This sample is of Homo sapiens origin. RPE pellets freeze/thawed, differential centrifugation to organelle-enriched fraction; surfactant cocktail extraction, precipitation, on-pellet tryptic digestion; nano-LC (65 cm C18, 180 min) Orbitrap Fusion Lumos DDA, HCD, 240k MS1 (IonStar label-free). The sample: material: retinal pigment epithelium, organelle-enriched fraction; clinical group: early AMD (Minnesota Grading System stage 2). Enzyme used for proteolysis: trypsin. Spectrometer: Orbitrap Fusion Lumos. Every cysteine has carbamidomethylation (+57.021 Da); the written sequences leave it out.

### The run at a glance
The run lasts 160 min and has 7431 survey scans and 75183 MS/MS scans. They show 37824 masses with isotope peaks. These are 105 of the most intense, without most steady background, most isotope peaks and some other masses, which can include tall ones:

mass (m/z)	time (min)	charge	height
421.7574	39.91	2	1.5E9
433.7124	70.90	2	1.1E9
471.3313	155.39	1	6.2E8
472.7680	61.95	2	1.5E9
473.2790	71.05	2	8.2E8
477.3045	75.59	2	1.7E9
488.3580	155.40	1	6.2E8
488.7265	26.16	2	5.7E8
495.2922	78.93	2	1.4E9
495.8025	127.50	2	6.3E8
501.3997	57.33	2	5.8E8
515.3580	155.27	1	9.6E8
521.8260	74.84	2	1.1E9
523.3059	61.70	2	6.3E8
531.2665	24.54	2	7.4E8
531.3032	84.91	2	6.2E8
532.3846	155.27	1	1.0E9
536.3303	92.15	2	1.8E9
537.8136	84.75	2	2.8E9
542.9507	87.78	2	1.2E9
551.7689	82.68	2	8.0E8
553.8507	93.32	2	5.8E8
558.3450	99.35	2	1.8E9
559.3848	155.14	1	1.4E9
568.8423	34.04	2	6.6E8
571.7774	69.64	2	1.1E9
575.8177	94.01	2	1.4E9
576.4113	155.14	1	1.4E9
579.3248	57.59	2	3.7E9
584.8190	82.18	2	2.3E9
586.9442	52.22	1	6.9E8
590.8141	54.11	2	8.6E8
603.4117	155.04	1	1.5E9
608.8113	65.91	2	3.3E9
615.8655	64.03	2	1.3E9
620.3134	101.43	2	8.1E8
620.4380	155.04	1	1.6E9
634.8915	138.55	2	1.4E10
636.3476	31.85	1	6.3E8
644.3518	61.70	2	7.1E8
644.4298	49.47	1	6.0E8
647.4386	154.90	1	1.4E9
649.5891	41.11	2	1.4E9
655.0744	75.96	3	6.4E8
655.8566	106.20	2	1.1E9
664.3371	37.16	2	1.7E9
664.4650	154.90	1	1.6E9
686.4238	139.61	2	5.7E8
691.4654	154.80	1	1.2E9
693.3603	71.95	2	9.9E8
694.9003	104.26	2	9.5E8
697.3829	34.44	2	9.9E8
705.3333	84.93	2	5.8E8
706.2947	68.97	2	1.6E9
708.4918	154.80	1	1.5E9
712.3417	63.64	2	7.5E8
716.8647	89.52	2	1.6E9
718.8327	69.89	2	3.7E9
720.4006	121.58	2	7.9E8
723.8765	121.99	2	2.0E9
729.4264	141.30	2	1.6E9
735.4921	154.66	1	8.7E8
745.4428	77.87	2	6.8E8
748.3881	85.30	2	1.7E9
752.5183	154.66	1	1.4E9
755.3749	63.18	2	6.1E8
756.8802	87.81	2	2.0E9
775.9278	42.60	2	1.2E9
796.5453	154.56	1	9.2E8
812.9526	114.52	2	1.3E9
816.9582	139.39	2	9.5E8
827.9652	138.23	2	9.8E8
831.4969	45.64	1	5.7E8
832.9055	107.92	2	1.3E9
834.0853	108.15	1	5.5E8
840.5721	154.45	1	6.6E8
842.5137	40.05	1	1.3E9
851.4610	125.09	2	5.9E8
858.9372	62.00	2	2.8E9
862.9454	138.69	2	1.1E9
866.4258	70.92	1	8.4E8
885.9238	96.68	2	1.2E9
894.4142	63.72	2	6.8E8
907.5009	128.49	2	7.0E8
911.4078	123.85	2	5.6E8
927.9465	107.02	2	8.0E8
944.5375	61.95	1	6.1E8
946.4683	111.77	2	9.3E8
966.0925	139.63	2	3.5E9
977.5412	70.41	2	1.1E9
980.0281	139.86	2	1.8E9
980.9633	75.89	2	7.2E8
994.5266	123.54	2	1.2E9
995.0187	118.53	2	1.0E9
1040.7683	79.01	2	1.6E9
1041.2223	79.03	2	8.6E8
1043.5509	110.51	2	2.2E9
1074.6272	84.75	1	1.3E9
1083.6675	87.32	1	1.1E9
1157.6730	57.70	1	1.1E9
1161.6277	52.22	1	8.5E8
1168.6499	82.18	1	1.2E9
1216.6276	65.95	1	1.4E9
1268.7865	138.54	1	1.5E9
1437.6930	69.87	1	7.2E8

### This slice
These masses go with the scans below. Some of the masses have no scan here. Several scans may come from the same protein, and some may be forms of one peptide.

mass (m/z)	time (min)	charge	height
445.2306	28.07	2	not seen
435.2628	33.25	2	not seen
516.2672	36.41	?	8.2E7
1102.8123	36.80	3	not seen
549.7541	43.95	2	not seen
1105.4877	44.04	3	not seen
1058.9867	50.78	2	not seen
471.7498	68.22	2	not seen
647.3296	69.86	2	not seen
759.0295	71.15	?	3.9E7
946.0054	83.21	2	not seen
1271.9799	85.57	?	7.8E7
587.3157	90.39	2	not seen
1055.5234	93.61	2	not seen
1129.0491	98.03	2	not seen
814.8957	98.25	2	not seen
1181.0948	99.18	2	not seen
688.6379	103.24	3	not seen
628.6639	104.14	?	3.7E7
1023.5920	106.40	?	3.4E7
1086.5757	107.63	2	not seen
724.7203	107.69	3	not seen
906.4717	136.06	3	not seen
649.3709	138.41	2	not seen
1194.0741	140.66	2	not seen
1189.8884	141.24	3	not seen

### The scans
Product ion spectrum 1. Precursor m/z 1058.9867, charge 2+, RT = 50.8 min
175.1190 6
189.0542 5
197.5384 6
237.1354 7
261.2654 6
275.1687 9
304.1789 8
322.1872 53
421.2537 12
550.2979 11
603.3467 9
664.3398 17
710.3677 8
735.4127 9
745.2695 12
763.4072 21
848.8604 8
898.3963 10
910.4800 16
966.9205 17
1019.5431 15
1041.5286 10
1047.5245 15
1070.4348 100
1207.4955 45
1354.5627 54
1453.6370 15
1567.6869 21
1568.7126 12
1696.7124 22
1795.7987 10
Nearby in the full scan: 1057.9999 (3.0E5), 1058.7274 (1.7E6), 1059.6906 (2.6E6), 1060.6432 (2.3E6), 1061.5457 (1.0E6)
Candidates, best first:
1) LAHVENVFHPVECSYCR (prob. 99%)
Peak assignments:
y1 175.1190
internal-HV 237.1354
b3-H2O 304.1789
b3 322.1872
b4 421.2537
b5 550.2979
b6 664.3398
a7 735.4127
y5 745.2695
b7 763.4072
y13++ 848.8604
y14++ 898.3963
b8 910.4800
y15++ 966.9205
a9 1019.5431
b9 1047.5245
y8 1070.4348
y9 1207.4955
y10 1354.5627
y11 1453.6370
y12 1567.6869
y13 1696.7124
y14 1795.7987

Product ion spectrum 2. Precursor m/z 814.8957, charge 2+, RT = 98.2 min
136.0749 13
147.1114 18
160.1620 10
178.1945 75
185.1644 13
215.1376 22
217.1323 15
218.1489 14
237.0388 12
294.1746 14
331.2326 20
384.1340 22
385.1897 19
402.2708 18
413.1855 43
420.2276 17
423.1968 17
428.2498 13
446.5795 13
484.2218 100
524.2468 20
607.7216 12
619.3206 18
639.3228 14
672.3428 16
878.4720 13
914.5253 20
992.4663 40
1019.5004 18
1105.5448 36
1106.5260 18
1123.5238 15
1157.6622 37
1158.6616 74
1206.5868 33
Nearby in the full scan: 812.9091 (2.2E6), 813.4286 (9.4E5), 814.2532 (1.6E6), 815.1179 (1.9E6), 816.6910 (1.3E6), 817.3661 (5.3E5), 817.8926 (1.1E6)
Candidates, best first:
1) GDIHTLGCGVAQCLK (prob. 99%)
Peak assignments:
y1 147.1114
y3 420.2276
b4 423.1968
b5 524.2468
y5 619.3206
y12++ 672.3428
y9 992.4663
y10 1105.5448
y11 1206.5868

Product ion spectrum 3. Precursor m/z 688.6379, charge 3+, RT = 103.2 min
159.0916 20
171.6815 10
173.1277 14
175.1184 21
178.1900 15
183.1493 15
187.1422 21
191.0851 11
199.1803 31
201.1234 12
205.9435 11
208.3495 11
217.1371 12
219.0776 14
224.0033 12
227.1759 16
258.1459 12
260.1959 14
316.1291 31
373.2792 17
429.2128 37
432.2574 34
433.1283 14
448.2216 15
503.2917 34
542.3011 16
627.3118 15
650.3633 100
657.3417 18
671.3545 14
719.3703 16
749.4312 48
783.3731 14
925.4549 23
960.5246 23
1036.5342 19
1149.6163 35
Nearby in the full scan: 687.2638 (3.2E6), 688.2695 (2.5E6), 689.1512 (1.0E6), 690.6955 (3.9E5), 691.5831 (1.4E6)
Candidates, best first:
1) VTMNDEDMDTYVFAVGTR (prob. 90%)
Peak assignments:
a2 173.1277
y1 175.1184
b2 201.1234
internal-VGT 258.1459
y4 432.2574
y5 503.2917
y6 650.3633
y7 749.4312

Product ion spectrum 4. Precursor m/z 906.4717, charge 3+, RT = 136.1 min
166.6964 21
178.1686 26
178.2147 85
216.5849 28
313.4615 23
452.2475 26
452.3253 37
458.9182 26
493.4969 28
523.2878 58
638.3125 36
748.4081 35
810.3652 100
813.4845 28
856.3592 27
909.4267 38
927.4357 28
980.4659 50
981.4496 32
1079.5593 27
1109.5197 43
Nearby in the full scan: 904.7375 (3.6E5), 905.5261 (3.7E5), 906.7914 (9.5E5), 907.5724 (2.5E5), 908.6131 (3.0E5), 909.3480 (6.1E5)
Candidates, best first:
1) KPLLPYTPGSDVAGVIEAVGDN[Deamidated]ASAFK (prob. 90%)
Peak assignments:
y4 452.2475
b4 452.3253
y5 523.2878
y6 638.3125
b15++ 748.4081
y8 810.3652
b7 813.4845
y9 909.4267
y10 980.4659
y11 1109.5197

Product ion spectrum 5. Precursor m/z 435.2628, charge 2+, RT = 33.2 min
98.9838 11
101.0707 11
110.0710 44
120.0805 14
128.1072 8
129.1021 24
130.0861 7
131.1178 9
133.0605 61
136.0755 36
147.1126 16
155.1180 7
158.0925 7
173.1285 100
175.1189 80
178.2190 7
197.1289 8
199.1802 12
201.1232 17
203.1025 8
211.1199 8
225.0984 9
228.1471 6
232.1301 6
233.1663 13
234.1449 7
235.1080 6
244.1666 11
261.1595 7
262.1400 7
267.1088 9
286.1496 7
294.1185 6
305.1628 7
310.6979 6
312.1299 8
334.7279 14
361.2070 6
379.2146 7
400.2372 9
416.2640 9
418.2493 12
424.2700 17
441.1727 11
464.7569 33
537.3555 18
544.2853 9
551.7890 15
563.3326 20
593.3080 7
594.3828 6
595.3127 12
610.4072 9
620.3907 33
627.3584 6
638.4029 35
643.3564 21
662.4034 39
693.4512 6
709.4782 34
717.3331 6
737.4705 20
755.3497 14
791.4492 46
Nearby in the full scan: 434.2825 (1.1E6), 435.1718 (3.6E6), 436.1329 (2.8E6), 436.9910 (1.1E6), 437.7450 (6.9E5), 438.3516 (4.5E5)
Candidates, best first:
1) ARPVITVN (prob. 98%)
Peak assignments:
y1 133.0605
b2-NH3 211.1199
b2 228.1471
y2 232.1301
b6-H2O++ 310.6979
b4 424.2700
b5 537.3555
a6 610.4072
b6-H2O 620.3907
b6 638.4029
a7 709.4782
b7 737.4705

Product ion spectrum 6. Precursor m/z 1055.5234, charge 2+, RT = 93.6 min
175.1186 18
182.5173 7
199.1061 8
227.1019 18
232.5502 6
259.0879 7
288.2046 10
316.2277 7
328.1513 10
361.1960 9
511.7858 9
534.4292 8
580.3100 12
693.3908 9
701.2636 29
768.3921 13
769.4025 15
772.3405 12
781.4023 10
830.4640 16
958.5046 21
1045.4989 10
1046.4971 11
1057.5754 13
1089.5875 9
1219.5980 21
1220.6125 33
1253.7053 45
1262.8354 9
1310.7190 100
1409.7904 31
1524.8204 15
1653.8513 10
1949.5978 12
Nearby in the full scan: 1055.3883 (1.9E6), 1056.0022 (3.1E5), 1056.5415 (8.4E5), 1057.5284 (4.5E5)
Candidates, best first:
1) PETEEDVGPVVQHIYELR (prob. 99%)
Peak assignments:
y1 175.1186
a2 199.1061
b2 227.1019
y2 288.2046
b3 328.1513
y4 580.3100
y5 693.3908
b6 701.2636
y6 830.4640
y7 958.5046
y8 1057.5754
y10 1253.7053
y11 1310.7190
y12 1409.7904
y13 1524.8204
y14 1653.8513

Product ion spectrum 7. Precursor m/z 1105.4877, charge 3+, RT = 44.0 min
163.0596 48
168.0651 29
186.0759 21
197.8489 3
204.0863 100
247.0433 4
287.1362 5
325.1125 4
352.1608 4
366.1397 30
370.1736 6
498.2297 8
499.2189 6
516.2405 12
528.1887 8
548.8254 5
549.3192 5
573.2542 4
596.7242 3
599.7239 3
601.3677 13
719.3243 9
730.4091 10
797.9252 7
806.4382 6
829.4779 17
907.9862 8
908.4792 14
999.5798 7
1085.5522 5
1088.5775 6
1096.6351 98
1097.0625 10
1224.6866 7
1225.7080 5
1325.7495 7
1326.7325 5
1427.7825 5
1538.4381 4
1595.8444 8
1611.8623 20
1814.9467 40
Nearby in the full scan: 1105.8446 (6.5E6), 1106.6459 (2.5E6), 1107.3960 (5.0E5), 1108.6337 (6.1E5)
Candidates, best first:
1) AN[Glycan:HexNAc2Hex8]TTQPGIVEGGQVLK (prob. 90%)
Peak assignments:
ox HexNAc-2H2O 168.0651
ox HexNAc-H2O 186.0759
ox HexNAc 204.0863
b3 287.1362
ox HexHexNAc 366.1397
b4-H2O 370.1736
b5-H2O 498.2297
b5-NH3 499.2189
b5 516.2405
ox Hex2HexNAc 528.1887
y11++ 548.8254
y6 601.3677
y7 730.4091
Y0++ 806.4382
y8 829.4779
Y1++ 907.9862
y10 999.5798
y11 1096.6351
y12 1224.6866
y13 1325.7495
Y0 1611.8623
Y1 1814.9467

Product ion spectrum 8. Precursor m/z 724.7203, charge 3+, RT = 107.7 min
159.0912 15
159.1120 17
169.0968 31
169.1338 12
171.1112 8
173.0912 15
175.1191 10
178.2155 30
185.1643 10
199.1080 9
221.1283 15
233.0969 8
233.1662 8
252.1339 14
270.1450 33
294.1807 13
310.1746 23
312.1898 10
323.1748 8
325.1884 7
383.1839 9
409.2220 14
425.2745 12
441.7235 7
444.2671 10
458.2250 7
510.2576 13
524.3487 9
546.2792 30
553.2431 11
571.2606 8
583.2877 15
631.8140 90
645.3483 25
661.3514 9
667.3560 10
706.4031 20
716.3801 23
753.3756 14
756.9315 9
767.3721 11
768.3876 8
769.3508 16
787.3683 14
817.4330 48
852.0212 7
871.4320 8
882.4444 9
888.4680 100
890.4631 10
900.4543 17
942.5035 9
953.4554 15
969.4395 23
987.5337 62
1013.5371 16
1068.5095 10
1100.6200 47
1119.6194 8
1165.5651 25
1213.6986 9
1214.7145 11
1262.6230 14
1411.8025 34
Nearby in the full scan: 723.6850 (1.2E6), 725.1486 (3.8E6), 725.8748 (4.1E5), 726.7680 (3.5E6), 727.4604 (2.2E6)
Candidates, best first:
1) TAPATMSTPTILVATAVHAYR (prob. 99%)
Peak assignments:
internal-AP 169.0968
internal-VA 171.1112
b2 173.0912
y1 175.1191
internal-TP 199.1080
internal-TM 233.0969
b3-H2O 252.1339
b3 270.1450
internal-PTI-H2O 294.1807
internal-PTI 312.1898
y5++ 323.1748
y3 409.2220
internal-PTIL 425.2745
y4 546.2792
y5 645.3483
y19+++ 667.3560
y13++ 706.4031
y6 716.3801
y14++ 756.9315
y7 817.4330
y8-NH3 871.4320
y8 888.4680
y9 987.5337
y10 1100.6200
y11 1213.6986
y13 1411.8025

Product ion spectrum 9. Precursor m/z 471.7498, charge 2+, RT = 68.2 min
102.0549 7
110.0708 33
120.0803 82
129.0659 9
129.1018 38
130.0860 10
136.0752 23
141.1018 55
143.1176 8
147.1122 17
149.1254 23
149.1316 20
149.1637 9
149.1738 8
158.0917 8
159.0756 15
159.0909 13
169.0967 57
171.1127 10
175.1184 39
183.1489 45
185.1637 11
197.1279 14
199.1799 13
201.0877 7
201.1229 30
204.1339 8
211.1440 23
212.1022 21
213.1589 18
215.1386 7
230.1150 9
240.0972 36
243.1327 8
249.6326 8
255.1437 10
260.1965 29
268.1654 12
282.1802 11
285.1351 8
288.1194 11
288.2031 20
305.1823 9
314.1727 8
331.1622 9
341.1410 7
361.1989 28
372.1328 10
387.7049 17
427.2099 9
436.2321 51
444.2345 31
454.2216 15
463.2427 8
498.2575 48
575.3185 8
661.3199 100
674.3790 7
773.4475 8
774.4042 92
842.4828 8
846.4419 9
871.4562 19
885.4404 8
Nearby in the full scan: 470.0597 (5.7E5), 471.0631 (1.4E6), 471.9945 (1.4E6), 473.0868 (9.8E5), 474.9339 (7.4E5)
Candidates, best first:
1) APLYHWR (prob. 99%)
Peak assignments:
immonium H 110.0708
immonium Y 136.0752
a2 141.1018
y1-NH3 158.0917
immonium W 159.0909
b2 169.0967
y1 175.1184
internal-PL-CO 183.1489
internal-PL 211.1440
b3 282.1802
y4++ 331.1622
y2 361.1989
y5++ 387.7049
y6++ 436.2321
y3 498.2575
y4 661.3199
y5 774.4042
y6 871.4562

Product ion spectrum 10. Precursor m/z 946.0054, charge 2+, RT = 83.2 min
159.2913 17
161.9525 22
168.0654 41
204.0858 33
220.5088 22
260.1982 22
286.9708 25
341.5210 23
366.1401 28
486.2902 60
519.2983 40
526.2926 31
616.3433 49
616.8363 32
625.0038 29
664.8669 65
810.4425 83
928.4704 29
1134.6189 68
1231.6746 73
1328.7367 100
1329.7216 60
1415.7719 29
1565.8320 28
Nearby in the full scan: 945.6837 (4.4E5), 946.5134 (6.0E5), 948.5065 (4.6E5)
Candidates, best first:
1) LFGASSPPPGAVPSGPPLSR (prob. 90%)
Peak assignments:
y11++ 519.2983
y13++ 616.3433
y14++ 664.8669
y8 810.4425
y12 1134.6189
y13 1231.6746
y14 1328.7367
y15 1415.7719

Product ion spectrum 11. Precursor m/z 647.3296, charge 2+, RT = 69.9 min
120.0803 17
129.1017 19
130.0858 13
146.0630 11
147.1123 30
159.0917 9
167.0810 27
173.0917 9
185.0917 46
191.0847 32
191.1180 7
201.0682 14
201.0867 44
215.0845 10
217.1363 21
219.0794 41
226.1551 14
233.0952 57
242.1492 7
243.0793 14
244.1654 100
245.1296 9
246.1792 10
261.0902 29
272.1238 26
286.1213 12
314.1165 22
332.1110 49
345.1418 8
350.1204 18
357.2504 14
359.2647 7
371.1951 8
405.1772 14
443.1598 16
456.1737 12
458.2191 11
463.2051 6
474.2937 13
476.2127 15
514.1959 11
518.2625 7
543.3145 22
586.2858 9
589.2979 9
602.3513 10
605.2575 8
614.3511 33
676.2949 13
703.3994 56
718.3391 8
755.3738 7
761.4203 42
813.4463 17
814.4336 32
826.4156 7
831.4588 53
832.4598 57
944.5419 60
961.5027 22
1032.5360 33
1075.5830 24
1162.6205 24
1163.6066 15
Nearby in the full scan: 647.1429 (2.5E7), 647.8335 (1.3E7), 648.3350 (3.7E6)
Candidates, best first:
1) MSMLQTQDLVK (prob. 99%)
Peak assignments:
y1-H2O 129.1017
y1-NH3 130.0858
y1 147.1123
a2 191.0847
b2-H2O 201.0682
b2 219.0794
y2 246.1792
b3-H2O 332.1110
internal-TQD 345.1418
b3 350.1204
y3 359.2647
b4 463.2051
y4 474.2937
y5 602.3513
y6 703.3994
y7-H2O 813.4463
y7-NH3 814.4336
y7 831.4588
y8 944.5419
y9 1075.5830
y10 1162.6205

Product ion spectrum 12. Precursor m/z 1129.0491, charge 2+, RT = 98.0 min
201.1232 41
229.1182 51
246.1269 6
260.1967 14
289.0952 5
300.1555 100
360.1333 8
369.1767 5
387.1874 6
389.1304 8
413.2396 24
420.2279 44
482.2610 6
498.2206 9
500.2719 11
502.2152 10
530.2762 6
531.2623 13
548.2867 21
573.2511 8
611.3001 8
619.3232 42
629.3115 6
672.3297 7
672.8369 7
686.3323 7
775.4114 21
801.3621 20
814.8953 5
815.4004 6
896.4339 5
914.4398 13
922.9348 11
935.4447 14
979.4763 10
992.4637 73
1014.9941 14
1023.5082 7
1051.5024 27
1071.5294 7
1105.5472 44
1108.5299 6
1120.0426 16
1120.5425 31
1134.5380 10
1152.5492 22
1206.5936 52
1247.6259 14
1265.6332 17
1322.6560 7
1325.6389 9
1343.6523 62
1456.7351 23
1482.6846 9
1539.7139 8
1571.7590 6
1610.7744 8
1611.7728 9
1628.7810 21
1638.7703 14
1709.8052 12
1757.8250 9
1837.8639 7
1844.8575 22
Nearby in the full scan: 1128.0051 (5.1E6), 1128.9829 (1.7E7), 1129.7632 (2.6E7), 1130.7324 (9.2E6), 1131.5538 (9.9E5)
Relative to scan 2, this peptide measures about 628.31 Da heavier. Shared peaks include that scan's y3, y5, y9, y10, y11 and y12++. Moved by the same mass: scan 2's b4 to 1051.5024 (b10 here), b5 to 1152.5492 (b11 here), y1 to 775.4114 (y7 here).
Candidates, best first:
1) DLALSEGDIHTLGCGVAQCLK (prob. 99%)
Peak assignments:
a2 201.1232
b2 229.1182
y2 260.1967
internal-QC 289.0952
b3 300.1555
internal-AQC 360.1333
internal-LSEG 387.1874
internal-SEGD 389.1304
b4 413.2396
y3 420.2279
b5-H2O 482.2610
b5 500.2719
y4-H2O 530.2762
y4-NH3 531.2623
y4 548.2867
b6-H2O 611.3001
y5 619.3232
b6 629.3115
y12++ 672.3297
y12++ isotope 672.8369
b7 686.3323
y7 775.4114
b8 801.3621
y15++ 814.8953
y15++ isotope 815.4004
b9-H2O 896.4339
b9 914.4398
y17++ 922.9348
y8 935.4447
y18++ 979.4763
y9 992.4637
y19++ 1014.9941
a10 1023.5082
b10 1051.5024
y20++ 1071.5294
y10 1105.5472
precursor-H2O++ 1120.0426
precursor-NH3++ 1120.5425
b11-H2O 1134.5380
b11 1152.5492
y11 1206.5936
b12-H2O 1247.6259
b12 1265.6332
b13 1322.6560
y12-H2O 1325.6389
y12 1343.6523
y13 1456.7351
b14 1482.6846
b15 1539.7139
y14 1571.7590
y15-H2O 1610.7744
y15-NH3 1611.7728
y15 1628.7810
b16 1638.7703
b17 1709.8052
y16 1757.8250
b18 1837.8639
y17 1844.8575

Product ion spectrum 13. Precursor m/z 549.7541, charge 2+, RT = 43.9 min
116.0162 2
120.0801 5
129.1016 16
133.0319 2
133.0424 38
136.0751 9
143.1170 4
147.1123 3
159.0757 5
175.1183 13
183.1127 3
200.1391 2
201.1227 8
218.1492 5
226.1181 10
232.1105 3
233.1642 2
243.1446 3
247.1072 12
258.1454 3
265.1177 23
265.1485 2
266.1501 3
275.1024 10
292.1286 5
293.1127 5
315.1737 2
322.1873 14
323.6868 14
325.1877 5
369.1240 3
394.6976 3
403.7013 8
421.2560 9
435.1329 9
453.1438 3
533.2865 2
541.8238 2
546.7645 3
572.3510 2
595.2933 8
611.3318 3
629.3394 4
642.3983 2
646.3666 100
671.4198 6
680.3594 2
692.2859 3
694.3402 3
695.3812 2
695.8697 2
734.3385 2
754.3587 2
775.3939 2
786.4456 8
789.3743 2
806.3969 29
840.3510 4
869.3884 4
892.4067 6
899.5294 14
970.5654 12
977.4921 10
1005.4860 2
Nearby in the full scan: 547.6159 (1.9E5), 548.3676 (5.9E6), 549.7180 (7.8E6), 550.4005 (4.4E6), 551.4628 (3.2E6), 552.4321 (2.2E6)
Candidates, best first:
1) EYCPQVFR (prob. 99%)
Peak assignments:
immonium F 120.0801
immonium C(cam) 133.0424
immonium Y 136.0751
y1 175.1183
internal-PQ 226.1181
a2 265.1177
b2-H2O 275.1024
b2 293.1127
y5-NH3++ 315.1737
y2 322.1873
y5++ 323.6868
internal-PQV 325.1877
y6++ 403.7013
y3 421.2560
b3-H2O 435.1329
b3 453.1438
y5-NH3 629.3394
y5 646.3666
y6-NH3 789.3743
y6 806.3969

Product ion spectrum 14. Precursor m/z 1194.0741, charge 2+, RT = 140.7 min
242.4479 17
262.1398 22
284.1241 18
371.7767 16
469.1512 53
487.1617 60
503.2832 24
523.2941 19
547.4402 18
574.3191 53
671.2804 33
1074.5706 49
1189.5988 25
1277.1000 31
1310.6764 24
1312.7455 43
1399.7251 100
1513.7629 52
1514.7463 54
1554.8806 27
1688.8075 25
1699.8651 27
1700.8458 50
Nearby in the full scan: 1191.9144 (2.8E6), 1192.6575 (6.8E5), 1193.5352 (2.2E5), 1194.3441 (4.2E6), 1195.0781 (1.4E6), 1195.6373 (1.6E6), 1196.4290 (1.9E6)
Candidates, best first:
1) QCNTLAWNPLDSNWLAAGLDK (prob. 90%)
Peak assignments:
y2 262.1398
b4-NH3 487.1617
y5 503.2832
y6 574.3191
b6-NH3 671.2804
y10 1074.5706
y11 1189.5988
y13 1399.7251
y14 1513.7629
y15 1699.8651

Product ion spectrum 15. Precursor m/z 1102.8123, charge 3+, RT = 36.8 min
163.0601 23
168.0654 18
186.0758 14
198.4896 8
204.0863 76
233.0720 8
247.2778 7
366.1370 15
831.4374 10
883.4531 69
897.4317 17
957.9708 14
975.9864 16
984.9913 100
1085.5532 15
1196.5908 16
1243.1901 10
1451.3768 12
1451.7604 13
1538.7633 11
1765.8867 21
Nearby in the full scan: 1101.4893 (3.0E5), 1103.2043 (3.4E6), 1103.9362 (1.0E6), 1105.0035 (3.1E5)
Candidates, best first:
1) N[Glycan:HexNAc2Hex7]ISGVVLADHSGAFHNK (prob. 90%)
Peak assignments:
ox HexNAc-2H2O 168.0654
ox HexNAc-H2O 186.0758
ox HexNAc 204.0863
ox HexHexNAc 366.1370
Y0++ 883.4531
y8 897.4317
Y1++ 984.9913
y11 1196.5908
y14 1451.7604
y15 1538.7633
Y0 1765.8867

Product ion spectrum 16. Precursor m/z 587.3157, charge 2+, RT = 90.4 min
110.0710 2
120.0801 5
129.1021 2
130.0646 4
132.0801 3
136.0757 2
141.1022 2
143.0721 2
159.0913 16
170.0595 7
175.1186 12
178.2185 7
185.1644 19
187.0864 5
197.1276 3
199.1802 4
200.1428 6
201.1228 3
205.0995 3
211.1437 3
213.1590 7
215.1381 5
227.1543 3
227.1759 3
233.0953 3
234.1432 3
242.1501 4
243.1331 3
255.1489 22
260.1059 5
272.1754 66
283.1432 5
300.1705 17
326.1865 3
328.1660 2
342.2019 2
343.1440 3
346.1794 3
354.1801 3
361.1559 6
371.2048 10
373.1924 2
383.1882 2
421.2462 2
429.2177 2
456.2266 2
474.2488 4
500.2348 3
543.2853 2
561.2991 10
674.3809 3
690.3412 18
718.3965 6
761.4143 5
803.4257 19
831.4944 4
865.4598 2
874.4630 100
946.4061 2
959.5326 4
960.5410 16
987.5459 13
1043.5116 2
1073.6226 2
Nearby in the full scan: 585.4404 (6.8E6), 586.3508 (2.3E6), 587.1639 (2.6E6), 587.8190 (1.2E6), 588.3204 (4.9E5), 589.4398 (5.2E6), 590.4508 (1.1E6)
Candidates, best first:
1) WIAIESLADR (prob. 99%)
Peak assignments:
immonium W 159.0913
y1 175.1186
internal-SL 201.1228
internal-IE-CO 215.1381
internal-IE 243.1331
a2 272.1754
b2 300.1705
b3 371.2048
y8-NH3++ 429.2177
y5-H2O 543.2853
y5 561.2991
y6 690.3412
y7 803.4257
y8 874.4630
y9 987.5459

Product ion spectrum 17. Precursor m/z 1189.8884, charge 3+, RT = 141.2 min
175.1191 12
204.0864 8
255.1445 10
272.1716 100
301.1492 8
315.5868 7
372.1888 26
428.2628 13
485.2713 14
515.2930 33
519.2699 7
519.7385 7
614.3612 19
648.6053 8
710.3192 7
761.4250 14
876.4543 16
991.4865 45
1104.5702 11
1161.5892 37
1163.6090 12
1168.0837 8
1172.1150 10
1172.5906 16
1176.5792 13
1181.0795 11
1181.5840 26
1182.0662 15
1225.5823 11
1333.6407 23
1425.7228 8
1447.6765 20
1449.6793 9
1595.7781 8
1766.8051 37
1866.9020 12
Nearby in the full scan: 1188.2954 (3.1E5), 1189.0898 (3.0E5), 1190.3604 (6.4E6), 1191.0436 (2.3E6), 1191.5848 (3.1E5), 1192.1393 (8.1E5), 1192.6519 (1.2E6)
Candidates, best first:
1) TAQAIFDDSYLGYSVAVGDFNGDGIDDFVSGVPR (prob. 99%)
Peak assignments:
y1 175.1191
y2-NH3 255.1445
y2 272.1716
b3 301.1492
b4 372.1888
y4 428.2628
b5 485.2713
y5 515.2930
y6 614.3612
y7 761.4250
y8 876.4543
y9 991.4865
y10 1104.5702
y11 1161.5892
b11 1225.5823
y13 1333.6407
y14 1447.6765
y17 1766.8051

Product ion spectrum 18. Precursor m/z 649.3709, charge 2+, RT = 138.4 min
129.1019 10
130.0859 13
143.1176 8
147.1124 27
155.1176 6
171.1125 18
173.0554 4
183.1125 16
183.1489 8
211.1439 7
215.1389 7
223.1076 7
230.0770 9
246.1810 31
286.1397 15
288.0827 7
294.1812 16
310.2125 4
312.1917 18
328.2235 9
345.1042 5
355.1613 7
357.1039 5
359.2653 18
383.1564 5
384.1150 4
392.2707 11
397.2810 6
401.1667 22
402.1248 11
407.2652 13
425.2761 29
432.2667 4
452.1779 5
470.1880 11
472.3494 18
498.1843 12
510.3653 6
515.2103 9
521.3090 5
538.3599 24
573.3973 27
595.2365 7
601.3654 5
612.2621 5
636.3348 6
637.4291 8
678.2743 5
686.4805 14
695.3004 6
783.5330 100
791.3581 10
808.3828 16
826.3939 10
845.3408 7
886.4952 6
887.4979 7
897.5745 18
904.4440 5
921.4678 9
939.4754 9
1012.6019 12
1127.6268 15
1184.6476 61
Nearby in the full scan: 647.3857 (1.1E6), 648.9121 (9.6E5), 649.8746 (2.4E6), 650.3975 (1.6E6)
Candidates, best first:
1) IGDDNPLTLIVK (prob. 99%)
Peak assignments:
y1-H2O 129.1019
y1-NH3 130.0859
a2 143.1176
y1 147.1124
b2 171.1125
internal-GD 173.0554
internal-PL-CO 183.1489
internal-PL 211.1439
internal-LT 215.1389
internal-DN 230.0770
y2 246.1810
b3 286.1397
internal-GDD 288.0827
internal-PLT-H2O 294.1812
internal-LTL-H2O 310.2125
internal-PLT 312.1917
internal-LTL 328.2235
internal-DDN 345.1042
y3 359.2653
b4-H2O 383.1564
y7++ 392.2707
b4 401.1667
internal-GDDN 402.1248
internal-PLTL 425.2761
y4 472.3494
b5-NH3 498.1843
b5 515.2103
internal-PLTLI 538.3599
y5 573.3973
b6-NH3 595.2365
b6 612.2621
internal-PLTLIV 637.4291
y6 686.4805
y7 783.5330
b8-H2O 808.3828
b8 826.3939
y8 897.5745
b9-H2O 921.4678
b9 939.4754
y9 1012.6019
y10 1127.6268
y11 1184.6476

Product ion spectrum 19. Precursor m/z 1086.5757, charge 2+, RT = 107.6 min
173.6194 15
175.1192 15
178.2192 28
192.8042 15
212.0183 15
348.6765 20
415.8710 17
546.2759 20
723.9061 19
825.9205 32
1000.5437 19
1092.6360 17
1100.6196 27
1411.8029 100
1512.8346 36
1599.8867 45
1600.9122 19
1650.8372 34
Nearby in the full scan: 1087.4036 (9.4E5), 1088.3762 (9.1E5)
Same neutral mass as scan 8, in a different charge state and at about the same time. Recurring here: scan 8's y1, y4, y10 and y13.
Candidates, best first:
1) TAPATMSTPTILVATAVHAYR (prob. 90%)
Peak assignments:
y1 175.1192
y4 546.2759
y19++ 1000.5437
y10 1100.6196
y13 1411.8029
y14 1512.8346
y15 1599.8867

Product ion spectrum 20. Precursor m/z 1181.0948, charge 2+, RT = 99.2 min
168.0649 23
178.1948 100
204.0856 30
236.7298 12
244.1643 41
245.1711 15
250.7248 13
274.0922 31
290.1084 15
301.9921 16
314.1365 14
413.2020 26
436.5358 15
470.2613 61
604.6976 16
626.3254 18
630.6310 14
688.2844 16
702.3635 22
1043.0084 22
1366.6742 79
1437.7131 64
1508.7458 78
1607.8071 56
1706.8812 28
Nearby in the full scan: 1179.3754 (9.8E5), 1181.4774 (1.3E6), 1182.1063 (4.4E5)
Candidates, best first:
1) QNPTDVVVAAGEPAILECQPPR (prob. 60%)
Peak assignments:
internal-PTDV 413.2020
y12 1366.6742
y13 1437.7131
y14 1508.7458
y15 1607.8071
y16 1706.8812

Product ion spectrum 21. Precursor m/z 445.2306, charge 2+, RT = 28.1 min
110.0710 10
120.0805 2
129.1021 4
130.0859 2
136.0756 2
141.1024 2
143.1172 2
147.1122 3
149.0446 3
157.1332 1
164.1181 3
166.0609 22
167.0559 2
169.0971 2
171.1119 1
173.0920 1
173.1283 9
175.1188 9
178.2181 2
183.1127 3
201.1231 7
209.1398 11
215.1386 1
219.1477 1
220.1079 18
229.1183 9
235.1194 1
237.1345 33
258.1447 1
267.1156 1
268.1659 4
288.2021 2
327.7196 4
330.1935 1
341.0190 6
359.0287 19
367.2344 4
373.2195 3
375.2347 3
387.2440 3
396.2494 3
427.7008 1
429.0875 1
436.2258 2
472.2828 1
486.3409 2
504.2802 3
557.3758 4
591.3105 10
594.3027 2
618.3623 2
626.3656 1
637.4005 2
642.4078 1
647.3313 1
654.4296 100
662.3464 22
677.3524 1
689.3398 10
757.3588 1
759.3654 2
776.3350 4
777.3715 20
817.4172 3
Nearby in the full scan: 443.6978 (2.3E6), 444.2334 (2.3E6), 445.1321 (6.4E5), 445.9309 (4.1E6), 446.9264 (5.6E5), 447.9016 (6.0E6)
Candidates, best first:
1) SLGCVPTR (prob. 90%)
Peak assignments:
a2 173.1283
y1 175.1188
b2-H2O 183.1127
b2 201.1231
b3 258.1447
y3 373.2195
precursor-H2O++ 436.2258
y4 472.2828
y6 689.3398

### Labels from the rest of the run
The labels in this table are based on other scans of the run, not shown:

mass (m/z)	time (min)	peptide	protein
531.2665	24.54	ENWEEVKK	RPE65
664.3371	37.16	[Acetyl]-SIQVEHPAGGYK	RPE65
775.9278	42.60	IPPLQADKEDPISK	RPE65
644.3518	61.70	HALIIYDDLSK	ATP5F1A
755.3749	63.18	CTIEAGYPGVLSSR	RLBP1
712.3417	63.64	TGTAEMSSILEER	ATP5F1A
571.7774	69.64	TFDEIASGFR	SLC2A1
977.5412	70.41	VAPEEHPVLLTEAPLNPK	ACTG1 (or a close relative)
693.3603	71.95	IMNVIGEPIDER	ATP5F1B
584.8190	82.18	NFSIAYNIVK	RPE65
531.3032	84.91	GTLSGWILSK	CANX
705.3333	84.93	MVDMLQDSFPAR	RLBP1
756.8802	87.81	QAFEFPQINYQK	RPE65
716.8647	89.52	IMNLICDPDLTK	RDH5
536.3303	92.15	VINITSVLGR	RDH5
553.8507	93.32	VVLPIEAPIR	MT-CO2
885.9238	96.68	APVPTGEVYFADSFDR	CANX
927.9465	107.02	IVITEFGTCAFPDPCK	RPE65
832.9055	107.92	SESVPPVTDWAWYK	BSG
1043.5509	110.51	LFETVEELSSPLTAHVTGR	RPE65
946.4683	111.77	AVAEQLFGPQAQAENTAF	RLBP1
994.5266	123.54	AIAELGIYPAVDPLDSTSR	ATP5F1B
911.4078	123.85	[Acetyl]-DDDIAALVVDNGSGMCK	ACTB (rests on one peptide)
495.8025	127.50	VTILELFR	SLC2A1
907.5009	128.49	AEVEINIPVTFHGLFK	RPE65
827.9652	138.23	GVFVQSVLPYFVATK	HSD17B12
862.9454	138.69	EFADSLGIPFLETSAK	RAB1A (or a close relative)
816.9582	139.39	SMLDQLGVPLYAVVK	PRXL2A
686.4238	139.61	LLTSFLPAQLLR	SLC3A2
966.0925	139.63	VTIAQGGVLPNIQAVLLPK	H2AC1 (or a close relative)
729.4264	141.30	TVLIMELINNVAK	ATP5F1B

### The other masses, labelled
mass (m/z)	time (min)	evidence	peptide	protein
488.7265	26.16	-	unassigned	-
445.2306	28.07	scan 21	SLGCVPTR	DTNB
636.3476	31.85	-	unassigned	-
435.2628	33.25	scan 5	ARPVITVN	ITGAV
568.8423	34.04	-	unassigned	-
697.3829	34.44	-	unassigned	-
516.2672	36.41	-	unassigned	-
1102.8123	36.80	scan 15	N[Glycan:HexNAc2Hex7]ISGVVLADHSGAFHNK	NCSTN
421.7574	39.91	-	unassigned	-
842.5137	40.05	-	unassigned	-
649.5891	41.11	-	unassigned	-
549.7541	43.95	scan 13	EYCPQVFR	PIP4K2C
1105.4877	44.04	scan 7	AN[Glycan:HexNAc2Hex8]TTQPGIVEGGQVLK	ITGAV
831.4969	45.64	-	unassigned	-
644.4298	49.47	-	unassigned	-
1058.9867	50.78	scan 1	LAHVENVFHPVECSYCR	DTNB
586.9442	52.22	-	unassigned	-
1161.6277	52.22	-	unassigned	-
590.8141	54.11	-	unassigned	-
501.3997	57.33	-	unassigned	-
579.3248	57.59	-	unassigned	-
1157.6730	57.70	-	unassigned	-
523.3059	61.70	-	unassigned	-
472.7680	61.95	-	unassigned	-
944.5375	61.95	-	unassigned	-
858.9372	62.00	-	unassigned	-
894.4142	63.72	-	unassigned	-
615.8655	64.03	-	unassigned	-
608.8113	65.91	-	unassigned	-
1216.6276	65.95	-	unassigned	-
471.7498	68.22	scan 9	APLYHWR	ITGAV (or a close relative)
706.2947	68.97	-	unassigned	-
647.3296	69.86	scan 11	MSMLQTQDLVK	ECH1
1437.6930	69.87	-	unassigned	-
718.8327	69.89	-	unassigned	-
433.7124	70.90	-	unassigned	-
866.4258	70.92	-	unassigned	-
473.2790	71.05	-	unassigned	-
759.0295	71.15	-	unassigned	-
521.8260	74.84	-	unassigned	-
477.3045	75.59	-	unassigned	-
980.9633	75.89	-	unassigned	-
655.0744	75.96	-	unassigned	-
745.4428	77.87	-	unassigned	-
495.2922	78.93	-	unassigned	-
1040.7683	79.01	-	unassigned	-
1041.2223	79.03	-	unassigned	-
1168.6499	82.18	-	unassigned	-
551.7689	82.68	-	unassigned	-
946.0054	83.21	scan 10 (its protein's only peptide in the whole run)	LFGASSPPPGAVPSGPPLSR	TMEM151A (rests on one peptide)
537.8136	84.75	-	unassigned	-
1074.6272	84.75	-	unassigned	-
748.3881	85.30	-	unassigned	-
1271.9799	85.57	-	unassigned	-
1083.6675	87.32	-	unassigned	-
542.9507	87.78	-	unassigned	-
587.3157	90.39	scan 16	WIAIESLADR	MERTK (or a close relative)
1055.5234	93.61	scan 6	PETEEDVGPVVQHIYELR	ITGAV
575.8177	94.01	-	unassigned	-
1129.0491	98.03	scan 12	DLALSEGDIHTLGCGVAQCLK	ITGAV
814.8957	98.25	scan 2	GDIHTLGCGVAQCLK	ITGAV
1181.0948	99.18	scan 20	QNPTDVVVAAGEPAILECQPPR (uncertain)	ROBO2, if the peptide is right
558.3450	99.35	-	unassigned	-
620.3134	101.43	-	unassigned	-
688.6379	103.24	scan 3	VTMNDEDMDTYVFAVGTR	CCDC47
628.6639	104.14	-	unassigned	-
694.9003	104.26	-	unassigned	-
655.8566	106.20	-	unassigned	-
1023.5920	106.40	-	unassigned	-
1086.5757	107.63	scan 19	TAPATMSTPTILVATAVHAYR	FKBP15
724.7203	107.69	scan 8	TAPATMSTPTILVATAVHAYR	FKBP15
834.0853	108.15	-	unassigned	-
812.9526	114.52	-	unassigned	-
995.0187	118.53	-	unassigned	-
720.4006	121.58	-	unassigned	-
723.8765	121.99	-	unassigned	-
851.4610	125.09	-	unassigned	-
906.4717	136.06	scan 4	KPLLPYTPGSDVAGVIEAVGDN[Deamidated]ASAFK	CRYZ
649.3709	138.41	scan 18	IGDDNPLTLIVK	ITGAV
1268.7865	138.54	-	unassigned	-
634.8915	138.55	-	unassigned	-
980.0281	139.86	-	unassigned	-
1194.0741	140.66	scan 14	QCNTLAWNPLDSNWLAAGLDK	MIOS
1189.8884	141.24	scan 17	TAQAIFDDSYLGYSVAVGDFNGDGIDDFVSGVPR	ITGAV
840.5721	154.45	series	probably an ethoxylated polymer, in a series with steps of C2H4O	-
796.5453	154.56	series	probably an ethoxylated polymer, in a series with steps of C2H4O	-
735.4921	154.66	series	probably an ethoxylated polymer, in a series with steps of C2H4O	-
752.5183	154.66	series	probably an ethoxylated polymer, in a series with steps of C2H4O	-
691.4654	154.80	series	probably an ethoxylated polymer, in a series with steps of C2H4O	-
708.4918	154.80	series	probably an ethoxylated polymer, in a series with steps of C2H4O	-
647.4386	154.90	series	probably an ethoxylated polymer, in a series with steps of C2H4O	-
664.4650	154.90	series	probably an ethoxylated polymer, in a series with steps of C2H4O	-
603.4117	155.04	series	probably an ethoxylated polymer, in a series with steps of C2H4O	-
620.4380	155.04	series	probably an ethoxylated polymer, in a series with steps of C2H4O	-
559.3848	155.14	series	probably an ethoxylated polymer, in a series with steps of C2H4O	-
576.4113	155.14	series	probably an ethoxylated polymer, in a series with steps of C2H4O	-
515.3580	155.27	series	probably an ethoxylated polymer, in a series with steps of C2H4O	-
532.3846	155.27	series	probably an ethoxylated polymer, in a series with steps of C2H4O	-
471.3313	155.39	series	probably an ethoxylated polymer, in a series with steps of C2H4O	-
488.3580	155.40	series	probably an ethoxylated polymer, in a series with steps of C2H4O	-

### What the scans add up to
- Scans 1 and 21: 2 peptides of Dystrobrevin beta (DTNB, O60941). These scans cover residues 231-247 and 306-313 of its 627 residues.
- Scans 2, 5, 6, 7, 9, 12, 17 and 18: 8 peptides of Integrin alpha-V (ITGAV, P06756). These scans cover residues 73-88, 139-145, 242-275, 467-474, 649-660, 796-813 and 891-911 of its 1048 residues. 1 of the peptides could also come from a close relative.